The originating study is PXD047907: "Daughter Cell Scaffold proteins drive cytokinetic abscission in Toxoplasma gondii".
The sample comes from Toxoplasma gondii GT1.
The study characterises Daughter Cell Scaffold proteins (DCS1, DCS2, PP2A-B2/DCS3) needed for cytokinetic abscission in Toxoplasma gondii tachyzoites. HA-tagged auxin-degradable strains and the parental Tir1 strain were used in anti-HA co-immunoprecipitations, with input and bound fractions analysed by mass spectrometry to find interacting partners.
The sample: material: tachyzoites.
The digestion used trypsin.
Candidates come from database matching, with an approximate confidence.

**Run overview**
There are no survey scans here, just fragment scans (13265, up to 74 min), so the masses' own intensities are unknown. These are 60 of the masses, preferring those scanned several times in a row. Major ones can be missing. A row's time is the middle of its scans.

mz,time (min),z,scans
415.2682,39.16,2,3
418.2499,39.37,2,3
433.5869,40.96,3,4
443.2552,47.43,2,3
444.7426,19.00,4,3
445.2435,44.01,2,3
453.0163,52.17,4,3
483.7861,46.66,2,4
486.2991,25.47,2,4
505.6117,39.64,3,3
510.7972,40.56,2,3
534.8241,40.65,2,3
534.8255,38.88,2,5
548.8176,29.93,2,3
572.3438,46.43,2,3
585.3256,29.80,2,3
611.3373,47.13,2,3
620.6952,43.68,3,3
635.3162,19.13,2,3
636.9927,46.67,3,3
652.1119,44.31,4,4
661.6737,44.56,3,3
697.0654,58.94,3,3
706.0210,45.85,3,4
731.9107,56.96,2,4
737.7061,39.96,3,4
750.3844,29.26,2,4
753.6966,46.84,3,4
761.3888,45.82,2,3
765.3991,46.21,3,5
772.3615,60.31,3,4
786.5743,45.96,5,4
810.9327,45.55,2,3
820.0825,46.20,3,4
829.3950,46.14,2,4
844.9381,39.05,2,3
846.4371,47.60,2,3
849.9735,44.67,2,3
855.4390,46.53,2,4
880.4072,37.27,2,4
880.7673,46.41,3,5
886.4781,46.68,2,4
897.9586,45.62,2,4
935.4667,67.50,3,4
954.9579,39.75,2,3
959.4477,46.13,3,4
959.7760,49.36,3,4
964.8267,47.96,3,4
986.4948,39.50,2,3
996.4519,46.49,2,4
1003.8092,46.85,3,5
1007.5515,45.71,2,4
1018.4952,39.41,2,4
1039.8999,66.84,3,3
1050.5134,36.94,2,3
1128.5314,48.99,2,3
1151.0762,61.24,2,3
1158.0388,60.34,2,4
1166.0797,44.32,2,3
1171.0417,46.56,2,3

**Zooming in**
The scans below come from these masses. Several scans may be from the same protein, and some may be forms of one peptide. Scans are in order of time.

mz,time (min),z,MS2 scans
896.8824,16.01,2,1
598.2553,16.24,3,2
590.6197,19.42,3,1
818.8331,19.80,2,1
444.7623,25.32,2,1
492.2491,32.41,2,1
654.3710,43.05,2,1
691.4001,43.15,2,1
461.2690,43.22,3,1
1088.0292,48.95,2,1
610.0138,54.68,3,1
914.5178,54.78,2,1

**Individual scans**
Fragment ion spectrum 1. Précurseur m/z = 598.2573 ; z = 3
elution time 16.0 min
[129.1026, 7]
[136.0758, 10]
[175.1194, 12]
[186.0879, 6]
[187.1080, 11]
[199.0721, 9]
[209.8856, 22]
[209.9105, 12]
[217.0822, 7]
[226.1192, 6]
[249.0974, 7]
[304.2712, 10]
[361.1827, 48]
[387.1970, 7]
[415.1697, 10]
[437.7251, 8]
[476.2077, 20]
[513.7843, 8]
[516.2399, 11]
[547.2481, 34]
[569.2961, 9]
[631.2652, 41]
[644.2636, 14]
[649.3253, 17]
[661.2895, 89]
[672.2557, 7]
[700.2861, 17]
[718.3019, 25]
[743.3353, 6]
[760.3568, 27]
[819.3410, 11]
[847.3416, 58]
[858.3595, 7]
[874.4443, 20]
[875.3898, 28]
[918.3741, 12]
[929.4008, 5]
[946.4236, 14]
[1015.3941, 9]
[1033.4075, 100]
Putative IDs:
#1 RTEEDSEADVNADGER 99%
Protein: DNA replication licensing factor MCM2 (TGGT1_214970, S7W5U3)
Peaks accounted for:
| m/z | ion |
|---|---|
| 175.12 | y1 |
| 361.18 | y3 |
| 476.21 | y4 |
| 547.25 | y5 |
| 661.29 | y6 |
| 760.36 | y7 |
| 875.39 | y8 |
| 946.42 | y9 |
| 387.20 | b3 |
| 516.24 | b4 |
| 631.27 | b5 |
| 718.30 | b6 |
| 847.34 | b7 |
| 918.37 | b8 |
| 1033.41 | b9 |
| 644.26 | y6-NH3 |
| 743.34 | y7-NH3 |
| 858.36 | y8-NH3 |
| 929.40 | y9-NH3 |
| 700.29 | b6-H2O |
| 415.17 | b7-H2O^2 |
| 1015.39 | b9-H2O |
| 186.09 | internal NA |
| 199.07 | internal SE-H2O |
| 217.08 | internal SE |

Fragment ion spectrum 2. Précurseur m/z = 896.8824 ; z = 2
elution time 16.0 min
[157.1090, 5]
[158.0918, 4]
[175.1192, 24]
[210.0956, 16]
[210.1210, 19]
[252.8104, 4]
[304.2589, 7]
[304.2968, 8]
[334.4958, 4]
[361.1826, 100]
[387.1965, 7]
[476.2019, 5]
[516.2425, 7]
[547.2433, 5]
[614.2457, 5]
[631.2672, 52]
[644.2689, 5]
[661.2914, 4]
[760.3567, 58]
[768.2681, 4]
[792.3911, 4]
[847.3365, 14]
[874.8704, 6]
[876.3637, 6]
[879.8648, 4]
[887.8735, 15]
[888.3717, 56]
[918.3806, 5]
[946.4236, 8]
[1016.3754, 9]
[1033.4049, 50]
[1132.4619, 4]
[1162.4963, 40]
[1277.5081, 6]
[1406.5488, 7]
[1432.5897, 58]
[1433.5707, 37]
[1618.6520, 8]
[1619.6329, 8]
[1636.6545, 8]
The same neutral mass as scan 1, in a different charge state and at about the same time. Shared peaks include scan 1's b9, y1, y3, y4, y5, y6, y7 and y9.
Putative IDs:
#1 RTEEDSEADVNADGER 99%
Protein: DNA replication licensing factor MCM2 (TGGT1_214970, S7W5U3)
Peaks accounted for:
| m/z | ion |
|---|---|
| 175.12 | y1 |
| 361.18 | y3 |
| 476.20 | y4 |
| 547.24 | y5 |
| 661.29 | y6 |
| 760.36 | y7 |
| 946.42 | y9 |
| 1162.50 | y11 |
| 1277.51 | y12 |
| 1406.55 | y13 |
| 1636.65 | y15 |
| 387.20 | b3 |
| 516.24 | b4 |
| 631.27 | b5 |
| 847.34 | b7 |
| 918.38 | b8 |
| 1033.40 | b9 |
| 1132.46 | b10 |
| 1432.59 | b13 |
| 1618.65 | b15 |
| 157.11 | y1-H2O |
| 158.09 | y1-NH3 |
| 644.27 | y6-NH3 |
| 1619.63 | y15-NH3 |
| 614.25 | b5-NH3 |
| 1016.38 | b9-NH3 |
| 887.87 | p-H2O^2 |
| 888.37 | p-NH3^2 |

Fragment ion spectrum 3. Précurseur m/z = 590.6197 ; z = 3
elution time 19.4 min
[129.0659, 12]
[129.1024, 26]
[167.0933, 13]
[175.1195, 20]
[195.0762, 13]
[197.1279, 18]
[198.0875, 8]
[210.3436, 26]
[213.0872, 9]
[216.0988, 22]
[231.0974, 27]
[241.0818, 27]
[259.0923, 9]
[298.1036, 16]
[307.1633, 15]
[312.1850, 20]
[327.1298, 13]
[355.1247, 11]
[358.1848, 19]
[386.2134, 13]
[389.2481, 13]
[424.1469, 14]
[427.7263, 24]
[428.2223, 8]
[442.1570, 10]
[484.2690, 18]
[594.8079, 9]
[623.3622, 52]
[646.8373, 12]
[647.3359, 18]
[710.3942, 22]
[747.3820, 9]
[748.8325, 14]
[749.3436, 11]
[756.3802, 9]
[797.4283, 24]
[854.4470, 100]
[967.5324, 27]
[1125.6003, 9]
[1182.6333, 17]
Putative IDs:
#1 EEGGSQGGTLGSSPHTIR 99%
Protein: DNA replication licensing factor MCM2 (TGGT1_214970, S7W5U3)
Peaks accounted for:
| m/z | ion |
|---|---|
| 175.12 | y1 |
| 389.25 | y3 |
| 623.36 | y5 |
| 312.19 | y5^2 |
| 710.39 | y6 |
| 797.43 | y7 |
| 854.45 | y8 |
| 427.73 | y8^2 |
| 967.53 | y9 |
| 484.27 | y9^2 |
| 1125.60 | y11 |
| 756.38 | y16^2 |
| 259.09 | b2 |
| 646.84 | y13-H2O^2 |
| 647.34 | y13-NH3^2 |
| 747.38 | y16-H2O^2 |
| 241.08 | b2-H2O |
| 298.10 | b3-H2O |
| 355.12 | b4-H2O |
| 442.16 | b5-H2O |
| 231.10 | a2 |
| 198.09 | internal SQ-H2O |
| 216.10 | internal SQ |

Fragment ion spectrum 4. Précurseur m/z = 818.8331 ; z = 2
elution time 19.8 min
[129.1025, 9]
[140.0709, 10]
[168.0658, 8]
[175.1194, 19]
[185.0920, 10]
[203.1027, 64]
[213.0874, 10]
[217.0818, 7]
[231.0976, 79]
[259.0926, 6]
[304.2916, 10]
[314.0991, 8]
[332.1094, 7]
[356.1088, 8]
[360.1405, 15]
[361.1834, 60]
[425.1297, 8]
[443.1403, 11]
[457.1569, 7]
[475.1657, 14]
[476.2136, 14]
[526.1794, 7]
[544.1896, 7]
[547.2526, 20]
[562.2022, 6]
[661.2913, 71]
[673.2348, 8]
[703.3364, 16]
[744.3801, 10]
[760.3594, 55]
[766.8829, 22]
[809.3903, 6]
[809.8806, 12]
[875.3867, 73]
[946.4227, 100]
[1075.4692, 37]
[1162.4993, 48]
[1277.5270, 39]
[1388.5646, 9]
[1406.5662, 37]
Compared with scan 1, the neutral mass is about 156.10 Da lighter. The peaks in common include that scan's y1, y3, y4, y5, y6, y7, y8 and y9. Moved by the same mass: that scan's b3 to 231.10 (b2 here), b4 to 360.14 (b3 here), b5 to 475.17 (b4 here), b6 to 562.20 (b5 here).
Putative IDs:
#1 TEEDSEADVNADGER 99%
Protein: DNA replication licensing factor MCM2 (TGGT1_214970, S7W5U3)
Peaks accounted for:
| m/z | ion |
|---|---|
| 175.12 | y1 |
| 361.18 | y3 |
| 476.21 | y4 |
| 547.25 | y5 |
| 661.29 | y6 |
| 760.36 | y7 |
| 875.39 | y8 |
| 946.42 | y9 |
| 1075.47 | y10 |
| 1162.50 | y11 |
| 1277.53 | y12 |
| 1406.57 | y13 |
| 231.10 | b2 |
| 360.14 | b3 |
| 475.17 | b4 |
| 562.20 | b5 |
| 1388.56 | y13-H2O |
| 213.09 | b2-H2O |
| 457.16 | b4-H2O |
| 544.19 | b5-H2O |
| 673.23 | b6-H2O |
| 203.10 | a2 |
| 217.08 | internal SE |
| 259.09 | internal EE |
| 314.10 | internal EDS-H2O |
| 332.11 | internal EDS |

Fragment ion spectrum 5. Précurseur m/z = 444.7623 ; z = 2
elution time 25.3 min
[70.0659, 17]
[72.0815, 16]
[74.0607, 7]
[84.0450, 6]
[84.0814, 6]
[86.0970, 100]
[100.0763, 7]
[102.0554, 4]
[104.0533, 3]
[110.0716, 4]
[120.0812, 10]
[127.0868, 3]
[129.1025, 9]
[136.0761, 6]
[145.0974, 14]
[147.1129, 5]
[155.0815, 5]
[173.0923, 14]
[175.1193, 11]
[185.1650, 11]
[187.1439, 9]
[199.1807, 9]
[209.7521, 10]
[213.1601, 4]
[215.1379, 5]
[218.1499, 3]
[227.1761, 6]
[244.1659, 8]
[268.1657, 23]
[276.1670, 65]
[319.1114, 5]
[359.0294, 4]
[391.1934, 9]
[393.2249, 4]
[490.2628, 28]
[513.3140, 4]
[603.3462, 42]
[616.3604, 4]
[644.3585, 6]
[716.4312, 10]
Putative IDs:
#1 ATILVDTR 99%
Protein: DNA replication licensing factor MCM2 (TGGT1_214970, S7W5U3)
Peaks accounted for:
| m/z | ion |
|---|---|
| 175.12 | y1 |
| 276.17 | y2 |
| 391.19 | y3 |
| 490.26 | y4 |
| 603.35 | y5 |
| 716.43 | y6 |
| 173.09 | b2 |
| 155.08 | b2-H2O |
| 268.17 | b3-H2O |
| 145.10 | a2 |
| 185.17 | internal LV-CO |
| 187.14 | internal TI-CO |
| 199.18 | internal IL-CO |
| 213.16 | internal LV |
| 215.14 | internal TI |
| 227.18 | internal IL |
| 72.08 | immonium V |
| 74.06 | immonium T |
| 86.10 | immonium L/I |

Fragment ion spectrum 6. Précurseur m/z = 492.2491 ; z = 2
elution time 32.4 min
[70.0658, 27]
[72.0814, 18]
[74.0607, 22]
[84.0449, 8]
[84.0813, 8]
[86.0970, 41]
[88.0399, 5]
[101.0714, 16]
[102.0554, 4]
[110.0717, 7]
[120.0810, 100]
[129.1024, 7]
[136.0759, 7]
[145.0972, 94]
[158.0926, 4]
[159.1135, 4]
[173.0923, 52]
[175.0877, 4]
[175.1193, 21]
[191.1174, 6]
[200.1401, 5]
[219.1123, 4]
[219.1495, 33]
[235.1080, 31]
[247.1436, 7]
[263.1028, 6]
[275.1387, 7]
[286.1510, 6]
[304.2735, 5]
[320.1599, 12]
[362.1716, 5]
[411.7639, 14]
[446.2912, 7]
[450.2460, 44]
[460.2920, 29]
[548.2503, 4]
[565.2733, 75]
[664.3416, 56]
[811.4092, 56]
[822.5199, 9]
Putative IDs:
#1 TAFVDFQR 99%
Protein: DNA replication licensing factor MCM2 (TGGT1_214970, S7W5U3)
Peaks accounted for:
| m/z | ion |
|---|---|
| 175.12 | y1 |
| 450.25 | y3 |
| 565.27 | y4 |
| 664.34 | y5 |
| 811.41 | y6 |
| 173.09 | b2 |
| 320.16 | b3 |
| 158.09 | y1-NH3 |
| 286.15 | y2-NH3 |
| 548.25 | y4-NH3 |
| 74.06 | a1 |
| 145.10 | a2 |
| 191.12 | internal AF-CO |
| 219.11 | internal AF |
| 219.15 | internal FV-CO |
| 235.11 | internal DF-CO |
| 247.14 | internal FV |
| 263.10 | internal DF |
| 362.17 | internal FVD |
| 72.08 | immonium V |
| 84.04 | immonium Q-NH3 |
| 88.04 | immonium D |
| 101.07 | immonium Q |
| 120.08 | immonium F |

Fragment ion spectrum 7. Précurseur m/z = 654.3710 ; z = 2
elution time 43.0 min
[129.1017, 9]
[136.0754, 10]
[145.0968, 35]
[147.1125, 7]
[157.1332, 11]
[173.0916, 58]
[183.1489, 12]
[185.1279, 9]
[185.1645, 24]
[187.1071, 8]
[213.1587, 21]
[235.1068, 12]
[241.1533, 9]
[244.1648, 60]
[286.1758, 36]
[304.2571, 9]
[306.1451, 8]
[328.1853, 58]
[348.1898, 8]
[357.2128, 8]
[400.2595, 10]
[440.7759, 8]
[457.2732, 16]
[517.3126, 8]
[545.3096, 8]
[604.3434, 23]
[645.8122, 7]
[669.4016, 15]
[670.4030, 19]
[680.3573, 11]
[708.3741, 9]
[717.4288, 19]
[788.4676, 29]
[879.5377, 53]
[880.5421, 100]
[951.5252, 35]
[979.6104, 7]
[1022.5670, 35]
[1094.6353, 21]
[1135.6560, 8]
Putative IDs:
#1 TAIAYALFGGVPK 99%
Protein: DNA replication licensing factor MCM2 (TGGT1_214970, S7W5U3)
Peaks accounted for:
| m/z | ion |
|---|---|
| 147.11 | y1 |
| 244.16 | y2 |
| 400.26 | y4 |
| 457.27 | y5 |
| 604.34 | y6 |
| 717.43 | y7 |
| 788.47 | y8 |
| 951.53 | y9 |
| 1022.57 | y10 |
| 1135.66 | y11 |
| 173.09 | b2 |
| 286.18 | b3 |
| 357.21 | b4 |
| 129.10 | y1-H2O |
| 145.10 | a2 |
| 157.13 | internal AI-CO |
| 185.13 | internal AI |
| 235.11 | internal AY |
| 306.15 | internal AYA |
| 348.19 | internal IAY |
| 136.08 | immonium Y |

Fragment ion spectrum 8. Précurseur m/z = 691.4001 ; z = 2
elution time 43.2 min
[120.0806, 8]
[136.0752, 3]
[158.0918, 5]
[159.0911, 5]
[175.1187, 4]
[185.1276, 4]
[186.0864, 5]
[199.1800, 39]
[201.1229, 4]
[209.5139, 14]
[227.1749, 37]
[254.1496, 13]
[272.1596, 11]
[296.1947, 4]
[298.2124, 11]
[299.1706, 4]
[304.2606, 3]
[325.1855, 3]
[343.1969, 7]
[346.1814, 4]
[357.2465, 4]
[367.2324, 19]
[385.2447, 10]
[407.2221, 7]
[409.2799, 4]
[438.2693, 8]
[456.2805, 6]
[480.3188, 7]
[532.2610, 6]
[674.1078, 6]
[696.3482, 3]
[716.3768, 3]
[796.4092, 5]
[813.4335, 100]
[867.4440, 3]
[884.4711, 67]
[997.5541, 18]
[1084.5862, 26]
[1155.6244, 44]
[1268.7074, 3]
Putative IDs:
#1 ILASIAPALWGNR 99%
Protein: DNA replication licensing factor MCM2 (TGGT1_214970, S7W5U3)
Peaks accounted for:
| m/z | ion |
|---|---|
| 175.12 | y1 |
| 346.18 | y3 |
| 532.26 | y4 |
| 716.38 | y6 |
| 813.43 | y7 |
| 407.22 | y7^2 |
| 884.47 | y8 |
| 997.55 | y9 |
| 1084.59 | y10 |
| 1155.62 | y11 |
| 1268.71 | y12 |
| 227.17 | b2 |
| 298.21 | b3 |
| 385.24 | b4 |
| 158.09 | y1-NH3 |
| 796.41 | y7-NH3 |
| 867.44 | y8-NH3 |
| 367.23 | b4-H2O |
| 480.32 | b5-H2O |
| 199.18 | a2 |
| 357.25 | a4 |
| 185.13 | internal LA |
| 201.12 | internal SI |
| 254.15 | internal LAS-H2O |
| 272.16 | internal LAS |
| 343.20 | internal ASIA |
| 159.09 | immonium W |

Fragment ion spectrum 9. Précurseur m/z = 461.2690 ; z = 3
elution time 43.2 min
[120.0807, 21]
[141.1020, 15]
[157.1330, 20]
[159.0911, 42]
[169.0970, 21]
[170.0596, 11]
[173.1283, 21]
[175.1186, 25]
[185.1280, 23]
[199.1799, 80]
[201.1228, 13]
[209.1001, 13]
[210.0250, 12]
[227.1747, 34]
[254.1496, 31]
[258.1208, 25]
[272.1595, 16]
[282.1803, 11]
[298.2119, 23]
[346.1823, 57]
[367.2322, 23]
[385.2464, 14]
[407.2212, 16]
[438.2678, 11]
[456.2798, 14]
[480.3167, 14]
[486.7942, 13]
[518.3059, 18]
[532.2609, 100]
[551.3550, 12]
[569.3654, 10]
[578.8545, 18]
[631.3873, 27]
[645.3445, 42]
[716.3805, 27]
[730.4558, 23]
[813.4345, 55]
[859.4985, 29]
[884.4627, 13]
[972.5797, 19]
The same neutral mass as scan 8, at another charge and at about the same time. The peaks in common include scan 8's b4, y1, y3, y4, y6, y7, y7^2 and y8.
Putative IDs:
#1 ILASIAPALWGNR 99%
Protein: DNA replication licensing factor MCM2 (TGGT1_214970, S7W5U3)
Peaks accounted for:
| m/z | ion |
|---|---|
| 175.12 | y1 |
| 346.18 | y3 |
| 532.26 | y4 |
| 645.34 | y5 |
| 716.38 | y6 |
| 813.43 | y7 |
| 407.22 | y7^2 |
| 884.46 | y8 |
| 227.17 | b2 |
| 298.21 | b3 |
| 385.25 | b4 |
| 569.37 | b6 |
| 258.12 | y4-NH3^2 |
| 367.23 | b4-H2O |
| 480.32 | b5-H2O |
| 551.36 | b6-H2O |
| 199.18 | a2 |
| 141.10 | internal AP-CO |
| 157.13 | internal LA-CO |
| 169.10 | internal AP |
| 173.13 | internal SI-CO |
| 185.13 | internal LA |
| 201.12 | internal SI |
| 254.15 | internal LAS-H2O |
| 272.16 | internal LAS |
| 282.18 | internal IAP |
| 159.09 | immonium W |

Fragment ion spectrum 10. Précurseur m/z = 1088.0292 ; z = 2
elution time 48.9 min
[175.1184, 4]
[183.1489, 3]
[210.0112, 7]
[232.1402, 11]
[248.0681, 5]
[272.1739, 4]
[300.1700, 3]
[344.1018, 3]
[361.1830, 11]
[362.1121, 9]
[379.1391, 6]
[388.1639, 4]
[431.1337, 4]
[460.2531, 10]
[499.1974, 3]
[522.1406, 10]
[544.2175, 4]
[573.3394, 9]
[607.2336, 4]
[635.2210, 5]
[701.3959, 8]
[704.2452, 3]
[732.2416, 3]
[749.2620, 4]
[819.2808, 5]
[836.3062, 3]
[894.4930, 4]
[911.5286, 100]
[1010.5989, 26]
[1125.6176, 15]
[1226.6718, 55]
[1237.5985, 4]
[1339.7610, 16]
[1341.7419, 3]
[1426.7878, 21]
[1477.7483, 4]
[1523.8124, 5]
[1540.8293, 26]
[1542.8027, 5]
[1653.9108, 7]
Putative IDs:
#1 C(+57.02)SNC(+57.02)LNSITDVPIQLVEGR 99%
Protein: DNA replication licensing factor MCM2 (TGGT1_214970, S7W5U3)
Peaks accounted for:
| m/z | ion |
|---|---|
| 175.12 | y1 |
| 232.14 | y2 |
| 361.18 | y3 |
| 460.25 | y4 |
| 573.34 | y5 |
| 701.40 | y6 |
| 911.53 | y8 |
| 1010.60 | y9 |
| 1125.62 | y10 |
| 1226.67 | y11 |
| 1339.76 | y12 |
| 1426.79 | y13 |
| 1540.83 | y14 |
| 1653.91 | y15 |
| 248.07 | b2 |
| 362.11 | b3 |
| 522.14 | b4 |
| 635.22 | b5 |
| 749.26 | b6 |
| 836.31 | b7 |
| 894.49 | y8-NH3 |
| 1523.81 | y14-NH3 |
| 344.10 | b3-H2O |
| 732.24 | b6-NH3 |
| 819.28 | b7-NH3 |
| 607.23 | a5 |
| 388.16 | internal NC(+57.02)L |

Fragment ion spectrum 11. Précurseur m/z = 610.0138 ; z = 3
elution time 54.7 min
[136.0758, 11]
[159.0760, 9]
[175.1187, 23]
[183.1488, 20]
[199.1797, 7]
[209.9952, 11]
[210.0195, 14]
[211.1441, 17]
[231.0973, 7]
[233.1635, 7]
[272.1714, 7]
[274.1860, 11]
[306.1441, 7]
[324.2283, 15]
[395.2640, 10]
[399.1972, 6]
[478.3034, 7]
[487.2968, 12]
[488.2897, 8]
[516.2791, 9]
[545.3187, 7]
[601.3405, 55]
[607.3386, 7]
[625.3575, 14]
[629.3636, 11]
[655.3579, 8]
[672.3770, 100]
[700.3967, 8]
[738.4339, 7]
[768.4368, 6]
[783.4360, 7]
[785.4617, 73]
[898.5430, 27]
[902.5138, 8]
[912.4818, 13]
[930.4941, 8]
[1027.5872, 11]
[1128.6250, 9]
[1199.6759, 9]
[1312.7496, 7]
Putative IDs:
#1 TGFPILATEILANNVVR 99%
Protein: DNA replication licensing factor MCM2 (TGGT1_214970, S7W5U3)
Peaks accounted for:
| m/z | ion |
|---|---|
| 175.12 | y1 |
| 274.19 | y2 |
| 487.30 | y4 |
| 601.34 | y5 |
| 672.38 | y6 |
| 785.46 | y7 |
| 898.54 | y8 |
| 1027.59 | y9 |
| 1128.63 | y10 |
| 1199.68 | y11 |
| 1312.75 | y12 |
| 159.08 | b2 |
| 306.14 | b3 |
| 516.28 | b5 |
| 629.36 | b6 |
| 700.40 | b7 |
| 930.49 | b9 |
| 768.44 | y7-NH3 |
| 783.44 | b8-H2O |
| 912.48 | b9-H2O |
| 183.15 | internal PI-CO |
| 211.14 | internal PI |
| 231.10 | internal TE |
| 324.23 | internal PIL |
| 395.26 | internal PILA |
| 399.20 | internal ANNV |
| 625.36 | internal PILATE |

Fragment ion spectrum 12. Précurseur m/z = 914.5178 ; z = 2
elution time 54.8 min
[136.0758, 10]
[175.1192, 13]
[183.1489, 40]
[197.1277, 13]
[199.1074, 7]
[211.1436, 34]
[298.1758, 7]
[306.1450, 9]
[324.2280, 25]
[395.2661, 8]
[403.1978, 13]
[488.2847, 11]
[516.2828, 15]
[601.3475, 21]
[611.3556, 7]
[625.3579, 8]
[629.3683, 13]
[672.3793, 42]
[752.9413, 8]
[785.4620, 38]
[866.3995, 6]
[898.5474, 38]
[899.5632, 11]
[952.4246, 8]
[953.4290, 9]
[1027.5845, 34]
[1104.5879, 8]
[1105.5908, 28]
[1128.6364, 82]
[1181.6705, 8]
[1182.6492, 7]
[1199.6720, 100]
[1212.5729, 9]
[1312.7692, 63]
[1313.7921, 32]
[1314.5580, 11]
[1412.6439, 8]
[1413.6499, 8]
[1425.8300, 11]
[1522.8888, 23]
The same neutral mass as scan 11, at another charge and at about the same time. Shared peaks include scan 11's y5, y6, y7, y8, y9, y10, y11 and y12.
Putative IDs:
#1 TGFPILATEILANNVVR 99%
Protein: DNA replication licensing factor MCM2 (TGGT1_214970, S7W5U3)
Peaks accounted for:
| m/z | ion |
|---|---|
| 175.12 | y1 |
| 601.35 | y5 |
| 672.38 | y6 |
| 785.46 | y7 |
| 898.55 | y8 |
| 1027.58 | y9 |
| 1128.64 | y10 |
| 1199.67 | y11 |
| 1312.77 | y12 |
| 1425.83 | y13 |
| 1522.89 | y14 |
| 306.15 | b3 |
| 403.20 | b4 |
| 516.28 | b5 |
| 629.37 | b6 |
| 1181.67 | y11-H2O |
| 1182.65 | y11-NH3 |
| 752.94 | y14-H2O^2 |
| 611.36 | b6-H2O |
| 488.28 | a5 |
| 183.15 | internal PI-CO |
| 211.14 | internal PI |
| 324.23 | internal PIL |
| 395.27 | internal PILA |
| 625.36 | internal PILATE |

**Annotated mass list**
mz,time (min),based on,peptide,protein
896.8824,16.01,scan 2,RTEEDSEADVNADGER,DNA replication licensing factor MCM2 (S7W5U3)
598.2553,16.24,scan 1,RTEEDSEADVNADGER,DNA replication licensing factor MCM2 (S7W5U3)
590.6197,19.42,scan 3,EEGGSQGGTLGSSPHTIR,DNA replication licensing factor MCM2 (S7W5U3)
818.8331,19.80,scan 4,TEEDSEADVNADGER,DNA replication licensing factor MCM2 (S7W5U3)
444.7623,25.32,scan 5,ATILVDTR,DNA replication licensing factor MCM2 (S7W5U3)
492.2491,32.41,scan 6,TAFVDFQR,DNA replication licensing factor MCM2 (S7W5U3)
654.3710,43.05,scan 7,TAIAYALFGGVPK,DNA replication licensing factor MCM2 (S7W5U3)
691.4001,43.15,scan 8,ILASIAPALWGNR,DNA replication licensing factor MCM2 (S7W5U3)
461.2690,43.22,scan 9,ILASIAPALWGNR,DNA replication licensing factor MCM2 (S7W5U3)
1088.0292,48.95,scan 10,C(+57.02)SNC(+57.02)LNSITDVPIQLVEGR,DNA replication licensing factor MCM2 (S7W5U3)
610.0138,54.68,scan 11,TGFPILATEILANNVVR,DNA replication licensing factor MCM2 (S7W5U3)
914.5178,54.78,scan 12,TGFPILATEILANNVVR,DNA replication licensing factor MCM2 (S7W5U3)

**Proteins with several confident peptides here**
- Scans 1, 2, 3, 4, 5, 6, 7, 8, 9, 10, 11 and 12: 9 peptides of DNA replication licensing factor MCM2 (TGGT1_214970, S7W5U3). These scans cover residues 16-31, 289-296, 389-407, 431-438, 493-509, 539-551, 555-567 and 610-627 of its 1049 residues.